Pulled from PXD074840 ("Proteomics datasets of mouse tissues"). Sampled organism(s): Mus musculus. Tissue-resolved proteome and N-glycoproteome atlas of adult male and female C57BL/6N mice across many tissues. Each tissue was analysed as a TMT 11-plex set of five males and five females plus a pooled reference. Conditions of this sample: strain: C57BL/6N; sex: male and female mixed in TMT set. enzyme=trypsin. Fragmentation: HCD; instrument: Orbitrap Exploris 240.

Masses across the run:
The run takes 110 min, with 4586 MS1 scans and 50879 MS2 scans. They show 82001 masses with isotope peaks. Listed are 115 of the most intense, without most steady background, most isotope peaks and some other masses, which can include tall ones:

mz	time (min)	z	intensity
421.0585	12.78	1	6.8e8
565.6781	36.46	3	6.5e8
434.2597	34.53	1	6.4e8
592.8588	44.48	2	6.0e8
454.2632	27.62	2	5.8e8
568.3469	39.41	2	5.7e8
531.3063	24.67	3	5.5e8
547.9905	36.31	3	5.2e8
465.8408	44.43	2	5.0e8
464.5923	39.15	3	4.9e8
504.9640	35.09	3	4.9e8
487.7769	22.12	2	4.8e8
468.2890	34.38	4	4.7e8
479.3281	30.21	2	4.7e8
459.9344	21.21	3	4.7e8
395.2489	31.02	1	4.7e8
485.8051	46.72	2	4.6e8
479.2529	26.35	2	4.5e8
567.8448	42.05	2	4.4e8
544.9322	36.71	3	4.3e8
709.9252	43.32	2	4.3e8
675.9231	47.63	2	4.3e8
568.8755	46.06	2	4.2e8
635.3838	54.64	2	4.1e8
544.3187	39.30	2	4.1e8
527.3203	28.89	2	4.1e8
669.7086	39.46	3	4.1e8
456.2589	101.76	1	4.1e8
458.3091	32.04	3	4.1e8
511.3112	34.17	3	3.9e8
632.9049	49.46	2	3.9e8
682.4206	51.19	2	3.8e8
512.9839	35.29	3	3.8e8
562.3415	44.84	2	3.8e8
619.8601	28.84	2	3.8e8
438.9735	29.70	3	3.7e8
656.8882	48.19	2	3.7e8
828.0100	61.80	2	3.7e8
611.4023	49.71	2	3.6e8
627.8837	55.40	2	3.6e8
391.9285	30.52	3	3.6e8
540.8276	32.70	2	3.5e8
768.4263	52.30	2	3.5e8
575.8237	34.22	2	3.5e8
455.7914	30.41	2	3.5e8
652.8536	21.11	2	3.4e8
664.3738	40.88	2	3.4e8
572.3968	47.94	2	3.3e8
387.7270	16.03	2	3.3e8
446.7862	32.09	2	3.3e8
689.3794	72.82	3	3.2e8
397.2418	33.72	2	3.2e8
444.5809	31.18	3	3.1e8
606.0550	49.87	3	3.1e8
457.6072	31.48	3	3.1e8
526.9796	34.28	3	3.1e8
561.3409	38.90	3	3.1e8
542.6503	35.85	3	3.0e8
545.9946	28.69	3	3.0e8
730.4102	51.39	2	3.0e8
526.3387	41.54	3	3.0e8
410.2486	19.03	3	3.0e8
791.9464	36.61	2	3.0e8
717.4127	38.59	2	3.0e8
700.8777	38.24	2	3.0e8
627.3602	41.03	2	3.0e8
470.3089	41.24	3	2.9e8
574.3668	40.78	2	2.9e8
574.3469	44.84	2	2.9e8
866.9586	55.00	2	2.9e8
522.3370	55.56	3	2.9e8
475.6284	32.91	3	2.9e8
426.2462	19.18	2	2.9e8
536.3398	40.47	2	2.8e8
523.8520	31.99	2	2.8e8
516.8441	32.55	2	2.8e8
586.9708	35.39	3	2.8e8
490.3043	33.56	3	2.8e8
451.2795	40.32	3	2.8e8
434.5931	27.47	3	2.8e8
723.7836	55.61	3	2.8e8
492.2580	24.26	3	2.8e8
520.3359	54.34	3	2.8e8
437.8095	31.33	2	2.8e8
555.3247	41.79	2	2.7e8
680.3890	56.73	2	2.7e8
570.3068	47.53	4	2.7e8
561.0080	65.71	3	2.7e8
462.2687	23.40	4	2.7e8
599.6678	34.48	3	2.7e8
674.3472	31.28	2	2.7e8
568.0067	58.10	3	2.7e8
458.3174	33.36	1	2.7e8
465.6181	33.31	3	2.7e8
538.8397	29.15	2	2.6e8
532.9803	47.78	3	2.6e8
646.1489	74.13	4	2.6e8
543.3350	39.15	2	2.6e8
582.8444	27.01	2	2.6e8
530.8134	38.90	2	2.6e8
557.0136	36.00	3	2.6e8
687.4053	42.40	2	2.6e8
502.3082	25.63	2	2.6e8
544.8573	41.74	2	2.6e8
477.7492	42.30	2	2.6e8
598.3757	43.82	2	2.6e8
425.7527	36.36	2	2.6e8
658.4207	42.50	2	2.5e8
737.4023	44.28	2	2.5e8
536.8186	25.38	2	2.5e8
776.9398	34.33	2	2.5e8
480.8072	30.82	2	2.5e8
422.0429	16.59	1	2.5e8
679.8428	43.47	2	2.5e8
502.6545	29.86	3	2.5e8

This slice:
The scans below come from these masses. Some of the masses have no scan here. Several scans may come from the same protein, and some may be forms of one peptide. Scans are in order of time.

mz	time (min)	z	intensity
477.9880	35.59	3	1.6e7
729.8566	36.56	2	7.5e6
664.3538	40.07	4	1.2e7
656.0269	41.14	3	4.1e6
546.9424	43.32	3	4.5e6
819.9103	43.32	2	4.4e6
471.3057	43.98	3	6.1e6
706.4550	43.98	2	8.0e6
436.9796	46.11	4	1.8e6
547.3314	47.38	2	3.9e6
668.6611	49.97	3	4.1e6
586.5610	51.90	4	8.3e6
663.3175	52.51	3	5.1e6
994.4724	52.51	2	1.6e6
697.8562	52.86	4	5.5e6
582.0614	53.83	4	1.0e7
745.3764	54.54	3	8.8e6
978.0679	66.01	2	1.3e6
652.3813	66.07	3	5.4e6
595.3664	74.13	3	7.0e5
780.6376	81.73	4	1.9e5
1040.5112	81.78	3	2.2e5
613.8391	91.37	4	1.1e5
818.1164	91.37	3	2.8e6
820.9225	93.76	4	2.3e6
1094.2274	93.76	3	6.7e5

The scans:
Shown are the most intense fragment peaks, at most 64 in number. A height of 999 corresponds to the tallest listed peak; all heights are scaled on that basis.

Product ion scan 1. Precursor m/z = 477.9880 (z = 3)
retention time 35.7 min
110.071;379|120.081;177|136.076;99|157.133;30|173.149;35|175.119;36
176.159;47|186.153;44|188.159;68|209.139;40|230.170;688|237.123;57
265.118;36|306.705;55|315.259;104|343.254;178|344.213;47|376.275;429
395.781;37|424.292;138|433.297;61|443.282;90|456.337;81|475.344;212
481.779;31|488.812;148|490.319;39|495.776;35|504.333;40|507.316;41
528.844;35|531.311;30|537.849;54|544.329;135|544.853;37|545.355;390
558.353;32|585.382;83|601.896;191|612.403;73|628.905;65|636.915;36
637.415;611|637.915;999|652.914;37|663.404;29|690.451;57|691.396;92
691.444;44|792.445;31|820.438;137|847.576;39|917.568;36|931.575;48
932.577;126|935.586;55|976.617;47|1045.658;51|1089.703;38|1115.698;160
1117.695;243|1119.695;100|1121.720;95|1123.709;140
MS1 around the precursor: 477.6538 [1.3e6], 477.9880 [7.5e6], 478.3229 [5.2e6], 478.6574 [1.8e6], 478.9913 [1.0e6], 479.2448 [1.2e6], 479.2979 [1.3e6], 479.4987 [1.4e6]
Candidate sequences:
- (+229.16)-ILEGGK(+229.16)K(+229.16), 98%
From: Probable imidazolonepropionase (Amdhd1, Q9DBA8)
What each peak is: whole tag = 230.170, a1 = 315.259, b1 = 343.254, y1 = 376.275, y3²⁺ = 395.781, y4²⁺ = 424.292, b2 = 456.337, y5²⁺ = 488.812, b6²⁺ = 528.844, y6²⁺ = 545.355, b3 = 585.382, y4 = 847.576, y5 = 976.617, y6 = 1089.703

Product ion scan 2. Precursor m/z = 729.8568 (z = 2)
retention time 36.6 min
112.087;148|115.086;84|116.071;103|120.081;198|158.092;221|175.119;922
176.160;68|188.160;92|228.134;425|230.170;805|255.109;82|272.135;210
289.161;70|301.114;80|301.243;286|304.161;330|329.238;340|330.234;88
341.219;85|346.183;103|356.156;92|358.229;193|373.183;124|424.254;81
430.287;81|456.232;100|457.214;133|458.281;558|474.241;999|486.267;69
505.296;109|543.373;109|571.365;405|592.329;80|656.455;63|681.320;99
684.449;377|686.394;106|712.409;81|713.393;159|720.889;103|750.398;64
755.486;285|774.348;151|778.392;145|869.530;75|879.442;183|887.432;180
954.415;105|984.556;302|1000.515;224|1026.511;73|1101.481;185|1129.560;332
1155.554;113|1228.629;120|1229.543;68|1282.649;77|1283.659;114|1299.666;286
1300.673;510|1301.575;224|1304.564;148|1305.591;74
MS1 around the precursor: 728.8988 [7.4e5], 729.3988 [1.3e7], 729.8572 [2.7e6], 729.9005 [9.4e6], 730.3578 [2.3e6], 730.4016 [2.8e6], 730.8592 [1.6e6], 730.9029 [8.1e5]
Candidate sequences:
- (+229.16)-QFSGETFEER, 99%
From: Probable imidazolonepropionase (Amdhd1, Q9DBA8)
What each peak is: immonium R-NH3 = 112.087, immonium F = 120.081, y1-NH3 = 158.092, y1 = 175.119, whole tag = 230.170, y2 = 304.161, a1 = 330.234, b1 = 358.229, b2 = 505.296, b3 = 592.329, y5 = 681.320, a5 = 750.398, b5 = 778.392, b6 = 879.442, y8 = 954.415, b7 = 1026.511, y9 = 1101.481, b8 = 1155.554
Further peaks fit a co-eluting peptide: (+229.16)-VEIIANDQGNR (2+), giving y2 = 289.161, y3 = 346.183, b2 = 458.281, y4 = 474.241, b3 = 571.365, b4 = 684.449, b5 = 755.486, y7 = 774.348, b6 = 869.530, y8 = 887.432, b7 = 984.556, y9 = 1000.515, y10 = 1129.560

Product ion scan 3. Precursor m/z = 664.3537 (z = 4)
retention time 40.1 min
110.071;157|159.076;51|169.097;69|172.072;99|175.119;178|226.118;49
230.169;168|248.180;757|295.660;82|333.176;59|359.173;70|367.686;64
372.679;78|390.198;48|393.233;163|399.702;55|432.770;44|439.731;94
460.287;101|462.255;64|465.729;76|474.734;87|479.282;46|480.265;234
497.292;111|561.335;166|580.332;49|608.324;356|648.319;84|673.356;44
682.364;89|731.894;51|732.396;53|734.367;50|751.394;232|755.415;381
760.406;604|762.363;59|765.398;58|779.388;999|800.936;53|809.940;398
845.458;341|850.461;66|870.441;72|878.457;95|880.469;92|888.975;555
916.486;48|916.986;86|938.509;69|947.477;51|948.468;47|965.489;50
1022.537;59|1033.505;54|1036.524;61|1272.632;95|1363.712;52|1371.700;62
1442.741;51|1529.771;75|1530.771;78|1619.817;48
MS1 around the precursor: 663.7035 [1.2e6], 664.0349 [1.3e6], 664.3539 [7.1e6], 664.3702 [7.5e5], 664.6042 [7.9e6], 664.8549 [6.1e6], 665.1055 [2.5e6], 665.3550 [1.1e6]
Candidate sequences:
- (+229.16)-M(+15.99)DVGFTRSAVQTLSRSHC(+57.02)K(+229.16), 30%
From: DENN domain-containing protein 2C (Dennd2c, Q6P9P8), if the peptide is right
What each peak is: immonium H = 110.071, whole tag = 230.169, b4 = 648.319, y3 = 673.356, y4 = 760.406, y5 = 916.486

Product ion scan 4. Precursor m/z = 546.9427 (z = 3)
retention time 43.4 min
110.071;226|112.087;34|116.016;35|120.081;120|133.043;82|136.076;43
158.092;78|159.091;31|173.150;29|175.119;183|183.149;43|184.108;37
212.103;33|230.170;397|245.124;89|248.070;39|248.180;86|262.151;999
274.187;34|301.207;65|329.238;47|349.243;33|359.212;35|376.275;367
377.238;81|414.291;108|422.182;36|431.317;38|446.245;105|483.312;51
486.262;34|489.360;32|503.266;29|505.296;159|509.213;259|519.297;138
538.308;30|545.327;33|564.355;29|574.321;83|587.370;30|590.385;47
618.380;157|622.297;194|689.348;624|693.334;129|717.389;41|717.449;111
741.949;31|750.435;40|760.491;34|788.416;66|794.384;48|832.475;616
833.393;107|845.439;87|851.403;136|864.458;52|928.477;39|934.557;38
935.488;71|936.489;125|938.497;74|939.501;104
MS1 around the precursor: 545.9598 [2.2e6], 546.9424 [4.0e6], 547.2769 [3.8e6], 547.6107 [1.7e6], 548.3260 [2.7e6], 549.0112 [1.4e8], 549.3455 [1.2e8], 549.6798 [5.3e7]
Candidate sequences:
- (+229.16)-ALC(+57.02)DVGTAISC(+57.02)SR, 99%
From: Vitamin K epoxide reductase complex subunit 1 (Vkorc1, Q9CRC0)
What each peak is: immonium R-NH3 = 112.087, immonium C(cam) = 133.043, y1-NH3 = 158.092, y1 = 175.119, whole tag = 230.170, y2-NH3 = 245.124, internal-SC(+57.02) = 248.070, y2 = 262.151, b1 = 301.207, b2 = 414.291, y3 = 422.182, y4 = 509.213, b3 = 574.321, y5 = 622.297, b4 = 689.348, y6 = 693.334, b5 = 788.416, y7 = 794.384, y8-H2O = 833.393, b6 = 845.439, y8 = 851.403, b7-H2O = 928.477
Further peaks fit a co-eluting peptide: (+229.16)-FQLVDSR (2+), giving b2 = 505.296, b3 = 618.380, y6 = 717.389, b4 = 717.449, b5 = 832.475

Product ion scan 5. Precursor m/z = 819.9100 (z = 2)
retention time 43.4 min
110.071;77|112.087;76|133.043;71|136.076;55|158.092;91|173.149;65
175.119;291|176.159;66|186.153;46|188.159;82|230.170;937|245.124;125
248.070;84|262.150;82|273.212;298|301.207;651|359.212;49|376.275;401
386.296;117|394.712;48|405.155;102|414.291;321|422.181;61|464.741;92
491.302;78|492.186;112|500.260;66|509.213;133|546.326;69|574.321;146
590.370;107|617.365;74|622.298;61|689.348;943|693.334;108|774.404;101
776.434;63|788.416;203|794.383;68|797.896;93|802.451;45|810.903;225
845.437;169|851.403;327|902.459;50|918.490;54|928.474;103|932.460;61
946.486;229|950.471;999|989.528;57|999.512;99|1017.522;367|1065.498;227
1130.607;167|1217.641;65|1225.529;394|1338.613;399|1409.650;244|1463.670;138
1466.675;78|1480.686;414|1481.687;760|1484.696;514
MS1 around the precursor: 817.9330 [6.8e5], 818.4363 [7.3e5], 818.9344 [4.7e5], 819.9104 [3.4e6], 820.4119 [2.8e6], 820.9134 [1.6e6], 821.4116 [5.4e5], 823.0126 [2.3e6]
Same neutral mass as scan 4, at another charge and at about the same time. Shared peaks include that scan's y1, y2, y3, y4, y5, y6, y7 and y8.
Candidate sequences:
- (+229.16)-ALC(+57.02)DVGTAISC(+57.02)SR, 99%
From: Vitamin K epoxide reductase complex subunit 1 (Vkorc1, Q9CRC0)
What each peak is: immonium R-NH3 = 112.087, immonium C(cam) = 133.043, y1-NH3 = 158.092, y1 = 175.119, whole tag = 230.170, y2-NH3 = 245.124, internal-SC(+57.02) = 248.070, y2 = 262.150, a1 = 273.212, b1 = 301.207, a2 = 386.296, y3-NH3 = 405.155, b2 = 414.291, y3 = 422.181, y4-NH3 = 492.186, y4 = 509.213, a3 = 546.326, b3 = 574.321, y5 = 622.298, b4 = 689.348, y6 = 693.334, b5 = 788.416, y7 = 794.383, parent-H2O²⁺ = 810.903, b6 = 845.437, y8 = 851.403, a7 = 918.490, b7-H2O = 928.474, y9-H2O = 932.460, b7 = 946.486, y9 = 950.471, a8 = 989.528, b8-H2O = 999.512, b8 = 1017.522, y10 = 1065.498, b9 = 1130.607, b10 = 1217.641, y11 = 1225.529, y12 = 1338.613

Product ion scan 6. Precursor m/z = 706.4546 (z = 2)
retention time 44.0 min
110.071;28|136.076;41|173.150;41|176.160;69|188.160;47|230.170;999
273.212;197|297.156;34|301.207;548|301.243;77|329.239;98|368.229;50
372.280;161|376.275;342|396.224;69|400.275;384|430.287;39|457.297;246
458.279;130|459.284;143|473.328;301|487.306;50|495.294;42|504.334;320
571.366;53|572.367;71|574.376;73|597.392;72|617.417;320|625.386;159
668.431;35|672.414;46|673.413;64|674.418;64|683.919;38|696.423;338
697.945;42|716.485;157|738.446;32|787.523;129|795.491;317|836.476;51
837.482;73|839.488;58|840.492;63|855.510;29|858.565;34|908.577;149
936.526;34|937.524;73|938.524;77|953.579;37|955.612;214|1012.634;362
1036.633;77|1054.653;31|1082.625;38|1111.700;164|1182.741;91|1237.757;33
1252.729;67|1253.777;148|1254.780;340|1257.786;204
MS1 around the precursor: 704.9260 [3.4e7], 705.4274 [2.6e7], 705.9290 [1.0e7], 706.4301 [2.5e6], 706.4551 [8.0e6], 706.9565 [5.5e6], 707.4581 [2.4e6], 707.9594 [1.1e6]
Candidate sequences:
- (+229.16)-AVGPAAVIQK(+229.16), 99%
From: Probable imidazolonepropionase (Amdhd1, Q9DBA8)
What each peak is: whole tag = 230.170, a1 = 273.212, internal-GPAA = 297.156, b1 = 301.207, a2 = 372.280, y1 = 376.275, b2 = 400.275, b3 = 457.297, y2-NH3 = 487.306, y2 = 504.334, a5 = 597.392, y3 = 617.417, b5 = 625.386, a6 = 668.431, b6 = 696.423, parent-NH3²⁺ = 697.945, y4 = 716.485, y5 = 787.523, b7 = 795.491, y6 = 858.565, b8 = 908.577, y7 = 955.612, y8 = 1012.634, b9 = 1036.633, y9 = 1111.700
Further peaks fit a co-eluting peptide: (+229.16)-VEITYTPK(+229.16) (2+), giving b2 = 458.279, y2 = 473.328, b3 = 571.366, y3 = 574.376, b4 = 672.414, b6 = 936.526

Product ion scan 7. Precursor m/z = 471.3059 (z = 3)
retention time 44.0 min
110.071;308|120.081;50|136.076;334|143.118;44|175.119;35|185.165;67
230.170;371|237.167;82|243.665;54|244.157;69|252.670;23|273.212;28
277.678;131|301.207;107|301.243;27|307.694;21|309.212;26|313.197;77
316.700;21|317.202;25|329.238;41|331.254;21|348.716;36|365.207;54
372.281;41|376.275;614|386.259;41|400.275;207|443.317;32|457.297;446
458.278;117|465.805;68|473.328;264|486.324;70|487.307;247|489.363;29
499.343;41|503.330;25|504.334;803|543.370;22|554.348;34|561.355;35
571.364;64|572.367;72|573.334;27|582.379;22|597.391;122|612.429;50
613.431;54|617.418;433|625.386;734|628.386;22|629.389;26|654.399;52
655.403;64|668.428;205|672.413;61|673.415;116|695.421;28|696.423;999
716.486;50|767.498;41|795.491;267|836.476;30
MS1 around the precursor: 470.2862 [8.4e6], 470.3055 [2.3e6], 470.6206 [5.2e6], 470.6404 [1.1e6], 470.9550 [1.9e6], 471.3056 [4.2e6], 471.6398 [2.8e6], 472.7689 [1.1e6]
Same neutral mass as scan 6, at another charge and at about the same time. Recurring here: scan 6's b3, b5, b6, b7, y1, y2, y3 and y4.
Candidate sequences:
- (+229.16)-AVGPAAVIQK(+229.16), 99%
From: Probable imidazolonepropionase (Amdhd1, Q9DBA8)
What each peak is: whole tag = 230.170, y2-NH3²⁺ = 244.157, y2²⁺ = 252.670, a1 = 273.212, b1 = 301.207, y3²⁺ = 309.212, a2 = 372.281, y1 = 376.275, b2 = 400.275, b3 = 457.297, y2-H2O = 486.324, y2-NH3 = 487.307, y2 = 504.334, b4 = 554.348, a5 = 597.391, y3 = 617.418, b5 = 625.386, a6 = 668.428, b6 = 696.423, y4 = 716.486, a7 = 767.498, b7 = 795.491

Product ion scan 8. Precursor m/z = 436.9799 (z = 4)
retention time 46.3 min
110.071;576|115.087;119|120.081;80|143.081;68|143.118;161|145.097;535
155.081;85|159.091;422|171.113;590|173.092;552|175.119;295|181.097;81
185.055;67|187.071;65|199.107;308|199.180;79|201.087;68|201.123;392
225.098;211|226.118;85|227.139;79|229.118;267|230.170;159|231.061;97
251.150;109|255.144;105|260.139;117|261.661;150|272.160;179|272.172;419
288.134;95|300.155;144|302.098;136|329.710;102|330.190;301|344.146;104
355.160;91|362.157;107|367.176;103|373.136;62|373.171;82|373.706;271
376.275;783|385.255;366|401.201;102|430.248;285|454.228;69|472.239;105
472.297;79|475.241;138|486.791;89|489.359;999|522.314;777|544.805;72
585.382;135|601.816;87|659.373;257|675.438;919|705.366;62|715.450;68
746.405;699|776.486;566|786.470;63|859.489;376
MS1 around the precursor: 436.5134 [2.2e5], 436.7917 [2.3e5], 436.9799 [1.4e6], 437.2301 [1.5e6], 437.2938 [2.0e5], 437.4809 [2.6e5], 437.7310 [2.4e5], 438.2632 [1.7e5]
Candidate sequences:
- TAVEAADDIISHHLPR, 99%
From: Probable imidazolonepropionase (Amdhd1, Q9DBA8)
What each peak is: immonium H = 110.071, internal-AA-CO = 115.087, internal-AA = 143.081, internal-AV-CO = 143.118, a2 = 145.097, b2-H2O = 155.081, internal-AV = 171.113, b2 = 173.092, y1 = 175.119, internal-AD = 187.071, internal-EA = 201.087, internal-IS = 201.123, internal-SH = 225.098, internal-VE = 229.118, internal-DD = 231.061, internal-HL = 251.150, y2-NH3 = 255.144, y4²⁺ = 261.661, b3 = 272.160, y2 = 272.172, internal-AVE = 300.155, internal-ADD = 302.098, y5²⁺ = 330.190, internal-DDI = 344.146, internal-SHH = 362.157, internal-AADD = 373.136, y6²⁺ = 373.706, y3 = 385.255, b4 = 401.201, y7²⁺ = 430.248, b5 = 472.239, internal-ISHH = 475.241, y8²⁺ = 486.791, y4 = 522.314, y10²⁺ = 601.816, y5 = 659.373, y6 = 746.405, y7 = 859.489

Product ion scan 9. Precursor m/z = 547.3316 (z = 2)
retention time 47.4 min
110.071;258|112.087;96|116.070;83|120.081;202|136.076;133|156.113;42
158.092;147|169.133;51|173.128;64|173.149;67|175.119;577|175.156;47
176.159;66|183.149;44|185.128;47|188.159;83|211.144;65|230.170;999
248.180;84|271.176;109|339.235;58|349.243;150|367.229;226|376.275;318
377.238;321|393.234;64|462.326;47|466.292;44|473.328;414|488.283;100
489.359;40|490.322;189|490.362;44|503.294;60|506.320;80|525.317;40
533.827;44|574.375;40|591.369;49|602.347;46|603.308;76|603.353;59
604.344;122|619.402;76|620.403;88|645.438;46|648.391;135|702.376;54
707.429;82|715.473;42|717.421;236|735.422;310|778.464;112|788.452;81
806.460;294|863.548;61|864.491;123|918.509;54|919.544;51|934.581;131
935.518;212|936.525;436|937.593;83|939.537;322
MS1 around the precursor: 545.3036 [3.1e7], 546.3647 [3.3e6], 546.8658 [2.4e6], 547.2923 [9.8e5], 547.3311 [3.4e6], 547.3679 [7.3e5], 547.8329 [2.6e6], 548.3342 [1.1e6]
Candidate sequences:
- (+229.16)-FLTGSALR, 99%
From: Probable imidazolonepropionase (Amdhd1, Q9DBA8)
What each peak is: immonium R-NH3 = 112.087, immonium F = 120.081, y1-NH3 = 158.092, y1 = 175.119, whole tag = 230.170, y2-NH3 = 271.176, a1 = 349.243, b1 = 377.238, a2 = 462.326, b2 = 490.322, y5 = 503.294, b3 = 591.369, y6 = 604.344, b4 = 648.391, a5 = 707.429, y7 = 717.421, b5 = 735.422, a6 = 778.464, b6-H2O = 788.452, b6 = 806.460, b7 = 919.544

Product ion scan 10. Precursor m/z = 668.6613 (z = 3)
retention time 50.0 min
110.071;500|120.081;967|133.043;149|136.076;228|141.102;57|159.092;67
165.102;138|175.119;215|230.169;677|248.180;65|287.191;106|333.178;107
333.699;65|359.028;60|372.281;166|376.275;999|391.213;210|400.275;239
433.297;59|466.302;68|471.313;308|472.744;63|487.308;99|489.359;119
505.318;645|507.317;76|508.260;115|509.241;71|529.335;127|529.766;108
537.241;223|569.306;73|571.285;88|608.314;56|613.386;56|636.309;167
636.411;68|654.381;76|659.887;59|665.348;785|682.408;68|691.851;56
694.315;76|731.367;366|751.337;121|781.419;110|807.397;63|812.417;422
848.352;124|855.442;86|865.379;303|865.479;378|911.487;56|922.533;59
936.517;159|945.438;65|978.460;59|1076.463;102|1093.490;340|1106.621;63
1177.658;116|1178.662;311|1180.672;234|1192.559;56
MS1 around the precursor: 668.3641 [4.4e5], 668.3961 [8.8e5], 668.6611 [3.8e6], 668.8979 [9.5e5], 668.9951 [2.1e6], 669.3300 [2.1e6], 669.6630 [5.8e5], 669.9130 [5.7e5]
Candidate sequences:
- NGDLHVDNIDVFC(+57.02)EK(+229.16), 99%
From: Probable imidazolonepropionase (Amdhd1, Q9DBA8)
What each peak is: immonium H = 110.071, immonium F = 120.081, immonium C(cam) = 133.043, whole tag = 230.169, y3²⁺ = 333.178, y1 = 376.275, y2-H2O = 487.308, y2 = 505.318, b5 = 537.241, a6 = 608.314, b6 = 636.309, y3 = 665.348, b7 = 751.337, y4 = 812.417, b8-NH3 = 848.352, b8 = 865.379, y5 = 911.487, b9 = 978.460, b10-NH3 = 1076.463, b10 = 1093.490, b11 = 1192.559

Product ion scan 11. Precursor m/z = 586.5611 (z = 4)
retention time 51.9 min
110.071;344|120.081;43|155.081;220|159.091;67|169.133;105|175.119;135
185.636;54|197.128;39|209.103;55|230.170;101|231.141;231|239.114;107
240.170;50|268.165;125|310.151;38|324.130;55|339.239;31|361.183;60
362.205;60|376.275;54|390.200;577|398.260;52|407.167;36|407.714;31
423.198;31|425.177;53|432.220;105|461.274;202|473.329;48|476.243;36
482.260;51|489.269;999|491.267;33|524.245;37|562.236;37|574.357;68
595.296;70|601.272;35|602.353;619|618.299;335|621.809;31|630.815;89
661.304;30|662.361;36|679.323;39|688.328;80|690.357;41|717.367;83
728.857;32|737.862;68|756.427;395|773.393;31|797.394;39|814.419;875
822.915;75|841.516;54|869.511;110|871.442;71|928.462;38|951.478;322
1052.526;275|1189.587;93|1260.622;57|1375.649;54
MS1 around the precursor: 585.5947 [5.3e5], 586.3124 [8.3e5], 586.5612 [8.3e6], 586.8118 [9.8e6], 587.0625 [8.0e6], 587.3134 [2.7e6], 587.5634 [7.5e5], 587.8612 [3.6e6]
Candidate sequences:
- (+229.16)-C(+57.02)VLPGLVDAHTHPVWAGER, 99%
From: Probable imidazolonepropionase (Amdhd1, Q9DBA8)
What each peak is: immonium H = 110.071, internal-PG = 155.081, immonium W = 159.091, internal-PV-CO = 169.133, y1 = 175.119, internal-PV = 197.128, internal-AH = 209.103, whole tag = 230.170, internal-HT = 239.114, internal-LPG = 268.165, internal-AHT = 310.151, internal-DAH = 324.130, y3 = 361.183, a1 = 362.205, b1 = 390.200, y7²⁺ = 407.714, internal-VDAH = 423.198, internal-DAHT = 425.177, y4 = 432.220, a2 = 461.274, y8²⁺ = 476.243, internal-PGLVD = 482.260, b2 = 489.269, a3 = 574.357, y10²⁺ = 595.296, y5-NH3 = 601.272, b3 = 602.353, y5 = 618.299, y11-H2O²⁺ = 621.809, y11²⁺ = 630.815, y12-H2O²⁺ = 679.323, y12²⁺ = 688.328, y6 = 717.367, y13-H2O²⁺ = 728.857, y13²⁺ = 737.862, b5 = 756.427, y7-NH3 = 797.394, y7 = 814.419, y15²⁺ = 822.915, a6 = 841.516, b6 = 869.511, y16²⁺ = 871.442, y8 = 951.478, y9 = 1052.526, y10 = 1189.587, y11 = 1260.622, y12 = 1375.649

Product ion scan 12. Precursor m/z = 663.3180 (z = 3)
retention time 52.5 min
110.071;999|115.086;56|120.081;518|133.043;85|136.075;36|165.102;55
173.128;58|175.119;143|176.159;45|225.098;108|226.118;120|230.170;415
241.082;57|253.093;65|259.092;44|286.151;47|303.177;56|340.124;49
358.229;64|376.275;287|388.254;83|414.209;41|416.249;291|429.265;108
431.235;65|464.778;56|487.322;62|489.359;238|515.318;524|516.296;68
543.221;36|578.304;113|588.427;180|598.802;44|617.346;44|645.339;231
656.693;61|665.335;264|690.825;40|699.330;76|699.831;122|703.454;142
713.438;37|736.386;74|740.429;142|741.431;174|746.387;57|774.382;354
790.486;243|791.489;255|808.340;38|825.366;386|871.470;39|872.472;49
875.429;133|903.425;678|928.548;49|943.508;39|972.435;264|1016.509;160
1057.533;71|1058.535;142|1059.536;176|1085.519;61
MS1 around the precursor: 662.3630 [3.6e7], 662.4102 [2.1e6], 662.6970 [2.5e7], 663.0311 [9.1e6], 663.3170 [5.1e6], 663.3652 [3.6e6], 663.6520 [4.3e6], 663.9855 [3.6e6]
Candidate sequences:
- (+229.16)-QASEEELFC(+57.02)SFQQR, 99%
From: Probable imidazolonepropionase (Amdhd1, Q9DBA8)
What each peak is: immonium F = 120.081, immonium C(cam) = 133.043, y1 = 175.119, whole tag = 230.170, y2-NH3 = 286.151, y2 = 303.177, b1 = 358.229, y3-NH3 = 414.209, b2 = 429.265, y3 = 431.235, b3 = 516.296, y4 = 578.304, a4 = 617.346, b4 = 645.339, y5 = 665.335, a5 = 746.387, b5 = 774.382, y6-NH3 = 808.340, y6 = 825.366, a6 = 875.429, b6 = 903.425, y7 = 972.435, b7 = 1016.509, y8 = 1085.519
Further peaks fit a co-eluting peptide: (+229.16)-WVPQMADHSDVLK(+229.16) (3+), giving y1 = 376.275, y2 = 489.359, b2 = 515.318, y3 = 588.427, y4 = 703.454, b4 = 740.429, y5 = 790.486, b5 = 871.470, b7 = 1057.533

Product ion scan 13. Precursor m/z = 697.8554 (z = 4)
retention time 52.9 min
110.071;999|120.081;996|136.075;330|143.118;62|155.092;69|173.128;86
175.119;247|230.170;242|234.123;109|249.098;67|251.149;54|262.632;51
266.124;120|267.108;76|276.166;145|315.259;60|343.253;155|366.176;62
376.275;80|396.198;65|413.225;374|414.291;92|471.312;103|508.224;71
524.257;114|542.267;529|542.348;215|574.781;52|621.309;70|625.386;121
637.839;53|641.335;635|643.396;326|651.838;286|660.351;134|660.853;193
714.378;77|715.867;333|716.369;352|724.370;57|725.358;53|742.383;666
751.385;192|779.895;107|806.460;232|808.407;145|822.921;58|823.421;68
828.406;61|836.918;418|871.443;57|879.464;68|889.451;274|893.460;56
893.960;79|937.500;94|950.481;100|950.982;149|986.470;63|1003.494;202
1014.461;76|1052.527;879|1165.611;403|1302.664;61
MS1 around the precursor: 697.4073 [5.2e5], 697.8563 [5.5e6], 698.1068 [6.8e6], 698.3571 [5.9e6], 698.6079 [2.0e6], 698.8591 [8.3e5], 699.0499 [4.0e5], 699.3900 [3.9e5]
Candidate sequences:
- (+229.16)-LAGATYMDIHQAGGGINFTVEHTR, 99%
From: Probable imidazolonepropionase (Amdhd1, Q9DBA8)
What each peak is: immonium H = 110.071, immonium F = 120.081, immonium Y = 136.075, y1 = 175.119, whole tag = 230.170, internal-EH-H2O = 249.098, internal-IH = 251.149, y4-H2O²⁺ = 262.632, internal-HQ = 266.124, internal-EH = 267.108, y2 = 276.166, a1 = 315.259, b1 = 343.253, internal-DIH = 366.176, y3-NH3 = 396.198, y3 = 413.225, b2 = 414.291, b3 = 471.312, y4-H2O = 524.257, y4 = 542.267, b4 = 542.348, b5-H2O = 625.386, y5 = 641.335, b5 = 643.396, b10²⁺ = 651.838, b11²⁺ = 715.867, b11²⁺ 13C = 716.369, y6-H2O = 724.370, y6-NH3 = 725.358, y6 = 742.383, b12²⁺ = 751.385, b13²⁺ = 779.895, b6 = 806.460, b14²⁺ = 808.407, b15-NH3²⁺ = 828.406, b15²⁺ = 836.918, y7-H2O = 871.443, y7 = 889.451, b16²⁺ = 893.460, b16²⁺ 13C = 893.960, b7 = 937.500, b17²⁺ = 950.481, b17²⁺ 13C = 950.982, y8-NH3 = 986.470, y8 = 1003.494, b8 = 1052.527, b9 = 1165.611, b10 = 1302.664

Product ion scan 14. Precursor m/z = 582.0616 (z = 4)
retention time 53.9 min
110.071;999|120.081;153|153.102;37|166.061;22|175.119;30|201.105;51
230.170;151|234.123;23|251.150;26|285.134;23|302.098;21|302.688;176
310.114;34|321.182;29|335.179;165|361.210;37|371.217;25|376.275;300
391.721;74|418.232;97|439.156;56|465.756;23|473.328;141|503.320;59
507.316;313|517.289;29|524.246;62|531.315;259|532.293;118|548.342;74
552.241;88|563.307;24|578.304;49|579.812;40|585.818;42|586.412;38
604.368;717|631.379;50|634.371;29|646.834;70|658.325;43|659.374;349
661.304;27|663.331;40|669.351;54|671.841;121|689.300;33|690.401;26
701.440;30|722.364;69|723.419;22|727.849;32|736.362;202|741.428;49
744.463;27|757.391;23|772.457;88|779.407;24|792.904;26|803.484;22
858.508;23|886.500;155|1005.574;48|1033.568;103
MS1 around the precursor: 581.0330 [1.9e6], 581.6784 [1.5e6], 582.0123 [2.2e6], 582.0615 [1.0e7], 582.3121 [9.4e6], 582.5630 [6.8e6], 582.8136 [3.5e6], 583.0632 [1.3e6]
Candidate sequences:
- (+229.16)-MGLQINFHGDELHPMK(+229.16), 99%
From: Probable imidazolonepropionase (Amdhd1, Q9DBA8)
What each peak is: immonium H = 110.071, immonium F = 120.081, whole tag = 230.170, internal-LH = 251.150, internal-FH = 285.134, internal-GDE = 302.098, y3²⁺ = 302.688, internal-HGD = 310.114, b1 = 361.210, y4²⁺ = 371.217, y1 = 376.275, b2 = 418.232, internal-HGDE = 439.156, a3 = 503.320, y2 = 507.316, b3 = 531.315, y8²⁺ = 578.304, b8²⁺ = 585.818, y3 = 604.368, a4 = 631.379, y9²⁺ = 646.834, b4 = 659.374, b10-NH3²⁺ = 663.331, b10²⁺ = 671.841, y4-H2O = 723.419, b11-NH3²⁺ = 727.849, b11²⁺ = 736.362, y4 = 741.428, a5 = 744.463, b5 = 772.457, b12²⁺ = 792.904, a6 = 858.508, b6 = 886.500, a7 = 1005.574, b7 = 1033.568

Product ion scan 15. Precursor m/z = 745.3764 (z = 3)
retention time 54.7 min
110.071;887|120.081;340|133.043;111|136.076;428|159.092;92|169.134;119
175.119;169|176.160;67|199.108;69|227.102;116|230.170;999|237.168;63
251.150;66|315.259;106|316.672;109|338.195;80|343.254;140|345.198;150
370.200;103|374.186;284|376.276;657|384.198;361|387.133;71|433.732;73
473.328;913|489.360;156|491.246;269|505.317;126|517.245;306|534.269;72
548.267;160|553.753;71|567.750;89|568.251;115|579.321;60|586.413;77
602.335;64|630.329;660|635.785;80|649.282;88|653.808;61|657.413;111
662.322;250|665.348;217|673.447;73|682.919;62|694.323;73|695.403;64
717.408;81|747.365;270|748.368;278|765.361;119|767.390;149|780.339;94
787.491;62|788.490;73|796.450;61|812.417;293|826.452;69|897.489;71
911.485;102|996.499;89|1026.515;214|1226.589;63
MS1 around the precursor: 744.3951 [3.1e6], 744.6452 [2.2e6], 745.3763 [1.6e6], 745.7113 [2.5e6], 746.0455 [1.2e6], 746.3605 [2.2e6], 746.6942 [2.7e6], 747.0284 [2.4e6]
Relative to scan 10, this peptide measures about 230.15 Da heavier. Recurring here: that scan's y1, y2, y3, y4 and y5. Shifted by that mass: that scan's b5 to 767.390.
Candidate sequences:
- (+229.16)-N(+0.98)GDLHVDNIDVFC(+57.02)EK(+229.16), 99%
From: Probable imidazolonepropionase (Amdhd1, Q9DBA8)
What each peak is: immonium H = 110.071, immonium F = 120.081, immonium C(cam) = 133.043, whole tag = 230.170, internal-LH = 251.150, b1 = 345.198, y1 = 376.276, b5²⁺ = 384.198, b6²⁺ = 433.732, b7²⁺ = 491.246, y2 = 505.317, b3 = 517.245, b8²⁺ = 548.267, a4 = 602.335, b4 = 630.329, b10-NH3²⁺ = 653.808, b10²⁺ = 662.322, y3 = 665.348, b5 = 767.390, y4 = 812.417, y5 = 911.485, y6 = 1026.515

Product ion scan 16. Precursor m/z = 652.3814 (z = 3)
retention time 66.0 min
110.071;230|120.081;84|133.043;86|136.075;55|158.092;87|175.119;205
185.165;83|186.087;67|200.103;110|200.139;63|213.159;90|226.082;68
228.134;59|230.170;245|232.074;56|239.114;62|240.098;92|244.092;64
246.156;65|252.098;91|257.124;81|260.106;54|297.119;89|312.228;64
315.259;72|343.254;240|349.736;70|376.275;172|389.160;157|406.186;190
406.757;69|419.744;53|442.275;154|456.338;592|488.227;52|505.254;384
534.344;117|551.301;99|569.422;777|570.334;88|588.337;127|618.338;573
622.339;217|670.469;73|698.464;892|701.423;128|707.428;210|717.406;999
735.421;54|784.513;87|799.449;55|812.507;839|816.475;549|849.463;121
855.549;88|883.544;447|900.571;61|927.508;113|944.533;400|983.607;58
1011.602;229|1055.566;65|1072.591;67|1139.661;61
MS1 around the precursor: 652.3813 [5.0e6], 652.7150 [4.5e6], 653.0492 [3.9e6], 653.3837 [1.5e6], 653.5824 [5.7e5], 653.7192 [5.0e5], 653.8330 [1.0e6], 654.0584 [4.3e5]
Candidate sequences:
- (+229.16)-LLLENAQQVVLVC(+57.02)AR, 99%
From: Probable imidazolonepropionase (Amdhd1, Q9DBA8)
What each peak is: immonium C(cam) = 133.043, y1-NH3 = 158.092, y1 = 175.119, internal-VL-CO = 185.165, internal-NA = 186.087, internal-AQ = 200.103, internal-QV-CO = 200.139, internal-VL = 213.159, internal-EN-H2O = 226.082, internal-QV = 228.134, whole tag = 230.170, internal-C(+57.02)A = 232.074, internal-EN = 244.092, y2 = 246.156, internal-QQ = 257.124, internal-VC(+57.02) = 260.106, internal-VVL = 312.228, a1 = 315.259, b1 = 343.254, y3-NH3 = 389.160, y3 = 406.186, b2 = 456.338, y4-NH3 = 488.227, y4 = 505.254, b3 = 569.422, y5 = 618.338, a4 = 670.469, b4 = 698.464, y6 = 717.406, a5 = 784.513, y7-NH3 = 799.449, b5 = 812.507, y7 = 816.475, a6 = 855.549, b6 = 883.544, y8-NH3 = 927.508, y8 = 944.533, a7 = 983.607, b7 = 1011.602, y9-NH3 = 1055.566, y9 = 1072.591, b8 = 1139.661

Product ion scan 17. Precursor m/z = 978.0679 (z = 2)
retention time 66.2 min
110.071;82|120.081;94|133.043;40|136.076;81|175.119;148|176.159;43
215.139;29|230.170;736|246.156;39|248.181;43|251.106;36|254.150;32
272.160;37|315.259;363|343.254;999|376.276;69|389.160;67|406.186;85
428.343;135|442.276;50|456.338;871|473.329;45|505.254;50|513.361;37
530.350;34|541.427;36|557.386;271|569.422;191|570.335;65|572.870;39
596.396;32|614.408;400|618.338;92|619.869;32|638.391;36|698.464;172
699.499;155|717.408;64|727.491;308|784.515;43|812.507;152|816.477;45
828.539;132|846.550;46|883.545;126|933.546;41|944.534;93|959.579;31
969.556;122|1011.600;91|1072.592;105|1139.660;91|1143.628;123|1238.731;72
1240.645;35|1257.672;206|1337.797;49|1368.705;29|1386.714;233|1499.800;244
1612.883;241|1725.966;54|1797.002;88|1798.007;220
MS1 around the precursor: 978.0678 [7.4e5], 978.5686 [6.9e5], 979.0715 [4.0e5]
Same neutral mass as scan 16, at another charge and at about the same time. Shared peaks include scan 16's y2, y3, y4, y5, y6, y7, y8 and y9.
Candidate sequences:
- (+229.16)-LLLENAQQVVLVC(+57.02)AR, 99%
From: Probable imidazolonepropionase (Amdhd1, Q9DBA8)
What each peak is: immonium C(cam) = 133.043, y1 = 175.119, whole tag = 230.170, y2 = 246.156, a1 = 315.259, b1 = 343.254, y3-NH3 = 389.160, y3 = 406.186, a2 = 428.343, b2 = 456.338, y4 = 505.254, a3 = 541.427, b3 = 569.422, y5 = 618.338, b4 = 698.464, y6 = 717.408, a5 = 784.515, b5 = 812.507, y7 = 816.477, b6 = 883.545, y8 = 944.534, parent-NH3²⁺ = 969.556, b7 = 1011.600, y9 = 1072.592, b8 = 1139.660, y10 = 1143.628, b9 = 1238.731, y11-NH3 = 1240.645, y11 = 1257.672, b10 = 1337.797, y12-H2O = 1368.705, y12 = 1386.714, y13 = 1499.800, y14 = 1612.883

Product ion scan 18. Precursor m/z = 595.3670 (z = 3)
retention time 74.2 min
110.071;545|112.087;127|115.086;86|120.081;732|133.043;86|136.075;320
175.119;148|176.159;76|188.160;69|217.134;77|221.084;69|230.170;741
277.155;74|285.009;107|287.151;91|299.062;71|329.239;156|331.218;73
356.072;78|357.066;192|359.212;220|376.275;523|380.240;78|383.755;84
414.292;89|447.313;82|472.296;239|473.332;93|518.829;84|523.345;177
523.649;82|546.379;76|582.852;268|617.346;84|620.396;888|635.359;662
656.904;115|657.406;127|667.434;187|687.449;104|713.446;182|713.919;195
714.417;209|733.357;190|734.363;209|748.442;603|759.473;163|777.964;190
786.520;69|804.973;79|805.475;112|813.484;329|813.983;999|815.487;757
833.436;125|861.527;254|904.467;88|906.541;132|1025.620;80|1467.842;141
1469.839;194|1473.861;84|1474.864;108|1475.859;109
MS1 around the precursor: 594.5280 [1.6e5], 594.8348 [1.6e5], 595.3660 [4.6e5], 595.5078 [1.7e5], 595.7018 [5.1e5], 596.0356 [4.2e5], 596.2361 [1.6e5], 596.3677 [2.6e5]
Candidate sequences:
- (+229.16)-ELYLLFRPFK(+229.16), 99%
From: RNA-binding protein with multiple splicing (Rbpms, Q9WVB0) (or a close relative)
What each peak is: immonium R-NH3 = 112.087, immonium F = 120.081, immonium Y = 136.075, whole tag = 230.170, internal-LY = 277.155, a1 = 331.218, b1 = 359.212, y1 = 376.275, y4-NH3²⁺ = 380.240, b2 = 472.296, y6²⁺ = 518.829, y2 = 523.345, b7²⁺ = 582.852, b3-H2O = 617.346, y3 = 620.396, b3 = 635.359, y8²⁺ = 656.904, y8²⁺ 13C = 657.406, y9²⁺ = 713.446, b4 = 748.442, y4-NH3 = 759.473, b5 = 861.527, y5-NH3 = 906.541

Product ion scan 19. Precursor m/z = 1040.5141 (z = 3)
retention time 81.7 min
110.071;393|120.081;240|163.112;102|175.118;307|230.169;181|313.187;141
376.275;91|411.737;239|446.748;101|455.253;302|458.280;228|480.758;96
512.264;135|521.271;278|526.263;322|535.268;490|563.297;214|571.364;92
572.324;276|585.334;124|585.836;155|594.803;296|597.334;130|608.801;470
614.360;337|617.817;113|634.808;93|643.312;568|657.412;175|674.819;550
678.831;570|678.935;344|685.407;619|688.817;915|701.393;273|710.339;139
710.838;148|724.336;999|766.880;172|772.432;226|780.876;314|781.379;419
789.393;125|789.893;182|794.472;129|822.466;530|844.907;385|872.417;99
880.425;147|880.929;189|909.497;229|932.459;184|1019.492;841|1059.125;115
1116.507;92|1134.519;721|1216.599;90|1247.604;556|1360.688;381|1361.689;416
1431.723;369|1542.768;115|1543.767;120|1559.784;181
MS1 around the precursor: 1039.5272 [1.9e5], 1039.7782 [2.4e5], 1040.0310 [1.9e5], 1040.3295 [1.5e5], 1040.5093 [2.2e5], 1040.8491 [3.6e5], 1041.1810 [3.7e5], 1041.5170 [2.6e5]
Candidate sequences:
- (+229.16)-LDNLHSC(+57.02)FC(+57.02)ALQALIDSC(+57.02)ASPASLAR, 99%
From: Aspartyl aminopeptidase (Dnpep, Q9Z2W0)
What each peak is: immonium H = 110.071, immonium F = 120.081, y1 = 175.118, whole tag = 230.169, internal-ALQ = 313.187, b5²⁺ = 411.737, b6²⁺ = 455.253, b2 = 458.280, b7-H2O²⁺ = 526.263, b7²⁺ = 535.268, b3 = 572.324, y6-NH3 = 597.334, b8²⁺ = 608.801, y6 = 614.360, a4 = 657.412, b4 = 685.407, b9²⁺ = 688.817, y7 = 701.393, b10²⁺ = 724.336, y8 = 772.432, b11²⁺ = 780.876, b11²⁺ 13C = 781.379, a5 = 794.472, b5 = 822.466, b12²⁺ = 844.907, b13²⁺ = 880.425, b13²⁺ 13C = 880.929, b6 = 909.497, y9 = 932.459, y10 = 1019.492, y11-H2O = 1116.507, y11 = 1134.519, b8 = 1216.599, y12 = 1247.604, y13 = 1360.688, y13 13C = 1361.689, y14 = 1431.723, y15 = 1559.784

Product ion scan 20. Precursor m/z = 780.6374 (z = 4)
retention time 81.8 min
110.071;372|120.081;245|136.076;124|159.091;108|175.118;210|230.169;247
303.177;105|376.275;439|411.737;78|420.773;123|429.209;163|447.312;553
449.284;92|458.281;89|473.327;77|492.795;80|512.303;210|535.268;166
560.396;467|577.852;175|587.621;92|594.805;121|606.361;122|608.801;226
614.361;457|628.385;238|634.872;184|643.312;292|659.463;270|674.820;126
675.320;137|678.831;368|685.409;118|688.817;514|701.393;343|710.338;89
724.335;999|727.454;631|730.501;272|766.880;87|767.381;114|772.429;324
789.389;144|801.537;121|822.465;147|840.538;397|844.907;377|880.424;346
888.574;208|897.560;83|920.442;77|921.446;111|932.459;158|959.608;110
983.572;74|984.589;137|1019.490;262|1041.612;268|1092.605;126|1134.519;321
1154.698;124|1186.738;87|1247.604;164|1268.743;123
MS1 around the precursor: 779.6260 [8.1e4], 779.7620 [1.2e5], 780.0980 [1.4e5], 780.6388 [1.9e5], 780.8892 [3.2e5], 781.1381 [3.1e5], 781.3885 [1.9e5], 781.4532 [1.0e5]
The same neutral mass as scan 19, in a different charge state and at about the same time. Recurring here: scan 19's y1, y6, y7, y8, y9, y10, y11 and y12.
Candidate sequences:
- (+229.16)-LDNLHSC(+57.02)FC(+57.02)ALQALIDSC(+57.02)ASPASLAR, 99%
From: Aspartyl aminopeptidase (Dnpep, Q9Z2W0)
What each peak is: immonium H = 110.071, immonium F = 120.081, y1 = 175.118, whole tag = 230.169, b5²⁺ = 411.737, b2 = 458.281, b7²⁺ = 535.268, b8²⁺ = 608.801, y6 = 614.361, b4 = 685.409, b9²⁺ = 688.817, y7 = 701.393, b10²⁺ = 724.335, y8 = 772.429, b5 = 822.465, b12²⁺ = 844.907, b13²⁺ = 880.424, y9 = 932.459, y10 = 1019.490, y11 = 1134.519, y12 = 1247.604
Further peaks fit a co-eluting peptide: (+229.16)-LDAVVIGSGIGGLASAAVLAK(+229.16) (3+), giving y1 = 376.275, y2 = 447.312, y3 = 560.396, b4 = 628.385, y4 = 659.463, b5 = 727.454, y5 = 730.501, y6 = 801.537, b6 = 840.538, y7 = 888.574, b7 = 897.560, y8 = 959.608, b8 = 984.589, b9 = 1041.612, b10 = 1154.698, y11 = 1186.738, b12 = 1268.743

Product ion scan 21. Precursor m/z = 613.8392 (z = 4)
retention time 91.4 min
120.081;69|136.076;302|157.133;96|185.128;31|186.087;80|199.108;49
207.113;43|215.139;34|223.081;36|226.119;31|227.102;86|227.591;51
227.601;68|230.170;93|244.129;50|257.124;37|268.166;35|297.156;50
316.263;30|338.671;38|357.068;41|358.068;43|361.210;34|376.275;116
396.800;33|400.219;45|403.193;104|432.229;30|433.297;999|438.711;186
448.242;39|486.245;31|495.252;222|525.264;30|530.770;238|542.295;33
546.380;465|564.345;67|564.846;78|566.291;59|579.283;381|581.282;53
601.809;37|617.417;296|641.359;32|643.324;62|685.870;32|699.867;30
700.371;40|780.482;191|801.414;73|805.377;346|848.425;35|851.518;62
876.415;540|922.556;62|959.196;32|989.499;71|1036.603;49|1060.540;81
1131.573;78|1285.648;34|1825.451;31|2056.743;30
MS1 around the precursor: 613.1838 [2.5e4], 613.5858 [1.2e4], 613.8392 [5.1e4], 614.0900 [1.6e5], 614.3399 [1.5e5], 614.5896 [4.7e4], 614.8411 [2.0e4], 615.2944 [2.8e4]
Candidate sequences:
- (+229.16)-MSMPEALAAATINAAYALGK(+229.16), 99%
From: Probable imidazolonepropionase (Amdhd1, Q9DBA8)
What each peak is: immonium Y = 136.076, internal-AL-CO = 157.133, internal-AL = 185.128, internal-NA = 186.087, internal-PE-CO = 199.108, internal-TI = 215.139, internal-AAT-H2O = 226.119, internal-PE = 227.102, whole tag = 230.170, internal-AAT = 244.129, internal-NAA = 257.124, b1 = 361.210, y1 = 376.275, internal-ATIN = 400.219, y2 = 433.297, b2 = 448.242, y3 = 546.380, b3 = 579.283, y4 = 617.417, y5 = 780.482, b5 = 805.377, a6 = 848.425, y6 = 851.518, b6 = 876.415, y7 = 922.556, b7 = 989.499, y8 = 1036.603, b8 = 1060.540, b9 = 1131.573, b11-H2O = 1285.648

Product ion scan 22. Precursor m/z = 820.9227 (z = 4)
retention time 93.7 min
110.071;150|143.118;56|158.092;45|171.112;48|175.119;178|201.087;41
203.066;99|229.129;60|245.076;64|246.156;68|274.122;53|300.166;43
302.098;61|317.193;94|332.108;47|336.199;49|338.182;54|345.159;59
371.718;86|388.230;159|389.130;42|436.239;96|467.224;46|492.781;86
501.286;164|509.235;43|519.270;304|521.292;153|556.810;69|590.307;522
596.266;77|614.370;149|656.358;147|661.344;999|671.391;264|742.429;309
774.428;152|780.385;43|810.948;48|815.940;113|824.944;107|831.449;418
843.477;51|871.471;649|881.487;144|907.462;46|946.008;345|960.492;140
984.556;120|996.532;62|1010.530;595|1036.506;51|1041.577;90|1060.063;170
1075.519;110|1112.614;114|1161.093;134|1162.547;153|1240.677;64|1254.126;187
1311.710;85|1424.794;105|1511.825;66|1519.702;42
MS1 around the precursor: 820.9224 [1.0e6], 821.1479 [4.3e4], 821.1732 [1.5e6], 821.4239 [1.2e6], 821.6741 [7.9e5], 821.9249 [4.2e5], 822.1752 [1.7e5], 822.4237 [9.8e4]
Candidate sequences:
- (+229.16)-AAELGAELGAQAISHLEEVSDEGIAAMAAAR, 99%
From: Probable imidazolonepropionase (Amdhd1, Q9DBA8)
What each peak is: immonium H = 110.071, internal-LG-CO = 143.118, y1-NH3 = 158.092, internal-LG = 171.112, y1 = 175.119, internal-AE = 201.087, internal-SD = 203.066, y2-NH3 = 229.129, internal-DE = 245.076, y2 = 246.156, internal-AAM = 274.122, y3-NH3 = 300.166, internal-DEG = 302.098, y3 = 317.193, internal-SDE = 332.108, internal-ISH = 338.182, internal-AAMA = 345.159, y4 = 388.230, internal-SDEG = 389.130, internal-SHLE = 467.224, b3 = 501.286, internal-HLEE = 509.235, y5 = 519.270, y6 = 590.307, b4 = 614.370, y7 = 661.344, b5 = 671.391, b6 = 742.429, y8 = 774.428, b15-H2O²⁺ = 815.940, b15²⁺ = 824.944, y9 = 831.449, a7 = 843.477, b7 = 871.471, b16²⁺ = 881.487, b17²⁺ = 946.008, y10 = 960.492, b8 = 984.556, b18²⁺ = 1010.530, b9 = 1041.577, b19²⁺ = 1060.063, y11 = 1075.519, b10 = 1112.614, b21²⁺ = 1161.093, y12 = 1162.547, b11 = 1240.677, b23²⁺ = 1254.126, b12 = 1311.710, b13 = 1424.794, b14 = 1511.825, y15 = 1519.702

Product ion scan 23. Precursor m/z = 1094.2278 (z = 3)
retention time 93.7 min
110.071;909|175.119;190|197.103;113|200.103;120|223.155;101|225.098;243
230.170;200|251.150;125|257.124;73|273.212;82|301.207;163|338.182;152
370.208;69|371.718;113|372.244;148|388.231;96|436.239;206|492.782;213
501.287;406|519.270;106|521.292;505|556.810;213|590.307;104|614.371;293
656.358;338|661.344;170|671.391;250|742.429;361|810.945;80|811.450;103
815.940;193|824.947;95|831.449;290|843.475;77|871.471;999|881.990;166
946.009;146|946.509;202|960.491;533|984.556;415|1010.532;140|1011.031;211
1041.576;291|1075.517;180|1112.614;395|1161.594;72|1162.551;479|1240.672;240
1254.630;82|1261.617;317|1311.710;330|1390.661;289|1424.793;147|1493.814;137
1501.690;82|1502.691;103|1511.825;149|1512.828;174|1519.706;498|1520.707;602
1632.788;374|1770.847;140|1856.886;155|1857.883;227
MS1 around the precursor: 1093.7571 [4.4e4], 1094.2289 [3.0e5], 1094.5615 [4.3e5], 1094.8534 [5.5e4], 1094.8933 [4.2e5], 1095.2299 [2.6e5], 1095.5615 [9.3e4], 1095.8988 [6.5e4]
The same neutral mass as scan 22, in a different charge state and at about the same time. Recurring here: scan 22's y5, y6, y7, y9, y10, y11, y12 and y15.
Candidate sequences:
- (+229.16)-AAELGAELGAQAISHLEEVSDEGIAAMAAAR, 99%
From: Probable imidazolonepropionase (Amdhd1, Q9DBA8)
What each peak is: immonium H = 110.071, y1 = 175.119, internal-SH-CO = 197.103, internal-AQ = 200.103, internal-HL-CO = 223.155, internal-SH = 225.098, whole tag = 230.170, internal-HL = 251.150, internal-GAQ = 257.124, a1 = 273.212, b1 = 301.207, internal-ISH = 338.182, internal-LGAQ = 370.208, b2 = 372.244, y4 = 388.231, b3 = 501.287, y5 = 519.270, y6 = 590.307, b4 = 614.371, y7 = 661.344, b5 = 671.391, b6 = 742.429, b15-H2O²⁺ = 815.940, b15²⁺ = 824.947, y9 = 831.449, a7 = 843.475, b7 = 871.471, b17²⁺ = 946.009, b17²⁺ 13C = 946.509, y10 = 960.491, b8 = 984.556, b18²⁺ = 1010.532, b18²⁺ 13C = 1011.031, b9 = 1041.576, y11 = 1075.517, b10 = 1112.614, y12 = 1162.551, b11 = 1240.672, y13 = 1261.617, b12 = 1311.710, y14 = 1390.661, b13 = 1424.793, b14-H2O = 1493.814, y15-H2O = 1501.690, y15-NH3 = 1502.691, b14 = 1511.825, b14 13C = 1512.828, y15 = 1519.706, y15 13C = 1520.707, y16 = 1632.788, y18 = 1856.886, y18 13C = 1857.883

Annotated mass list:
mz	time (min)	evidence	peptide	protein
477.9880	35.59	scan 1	(+229.16)-ILEGGK(+229.16)K(+229.16)	Amdhd1
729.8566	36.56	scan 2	(+229.16)-QFSGETFEER	Amdhd1
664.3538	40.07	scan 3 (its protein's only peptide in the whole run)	(+229.16)-M(+15.99)DVGFTRSAVQTLSRSHC(+57.02)K(+229.16) (only a guess)	Dennd2c, if the peptide is right (rests on one peptide)
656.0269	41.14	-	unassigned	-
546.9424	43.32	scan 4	(+229.16)-ALC(+57.02)DVGTAISC(+57.02)SR	Vkorc1
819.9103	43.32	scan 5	(+229.16)-ALC(+57.02)DVGTAISC(+57.02)SR	Vkorc1
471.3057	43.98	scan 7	(+229.16)-AVGPAAVIQK(+229.16)	Amdhd1
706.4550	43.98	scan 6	(+229.16)-AVGPAAVIQK(+229.16)	Amdhd1
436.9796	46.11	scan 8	TAVEAADDIISHHLPR	Amdhd1
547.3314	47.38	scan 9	(+229.16)-FLTGSALR	Amdhd1
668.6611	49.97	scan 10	NGDLHVDNIDVFC(+57.02)EK(+229.16)	Amdhd1
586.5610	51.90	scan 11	(+229.16)-C(+57.02)VLPGLVDAHTHPVWAGER	Amdhd1
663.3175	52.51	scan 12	(+229.16)-QASEEELFC(+57.02)SFQQR	Amdhd1
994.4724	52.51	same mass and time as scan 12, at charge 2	(+229.16)-QASEEELFC(+57.02)SFQQR	Amdhd1
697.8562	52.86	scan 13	(+229.16)-LAGATYMDIHQAGGGINFTVEHTR	Amdhd1
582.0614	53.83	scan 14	(+229.16)-MGLQINFHGDELHPMK(+229.16)	Amdhd1
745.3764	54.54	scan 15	(+229.16)-N(+0.98)GDLHVDNIDVFC(+57.02)EK(+229.16)	Amdhd1
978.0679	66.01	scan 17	(+229.16)-LLLENAQQVVLVC(+57.02)AR	Amdhd1
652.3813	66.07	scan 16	(+229.16)-LLLENAQQVVLVC(+57.02)AR	Amdhd1
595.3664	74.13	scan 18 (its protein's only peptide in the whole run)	(+229.16)-ELYLLFRPFK(+229.16)	Rbpms (or a close relative) (rests on one peptide)
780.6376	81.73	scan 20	(+229.16)-LDNLHSC(+57.02)FC(+57.02)ALQALIDSC(+57.02)ASPASLAR	Dnpep
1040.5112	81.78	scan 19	(+229.16)-LDNLHSC(+57.02)FC(+57.02)ALQALIDSC(+57.02)ASPASLAR	Dnpep
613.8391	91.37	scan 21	(+229.16)-MSMPEALAAATINAAYALGK(+229.16)	Amdhd1
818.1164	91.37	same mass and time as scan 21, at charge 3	(+229.16)-MSMPEALAAATINAAYALGK(+229.16)	Amdhd1
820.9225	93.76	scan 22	(+229.16)-AAELGAELGAQAISHLEEVSDEGIAAMAAAR	Amdhd1
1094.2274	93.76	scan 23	(+229.16)-AAELGAELGAQAISHLEEVSDEGIAAMAAAR	Amdhd1

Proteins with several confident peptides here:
- Scans 1, 2, 6, 7, 8, 9, 10, 11, 12, 13, 14, 15, 16, 17, 21, 22 and 23: 13 peptides of Probable imidazolonepropionase (Amdhd1, Q9DBA8). These scans cover residues 7-21, 25-32, 52-71, 78-96, 104-141, 199-214, 221-235, 246-299 and 357-376 of its 426 residues.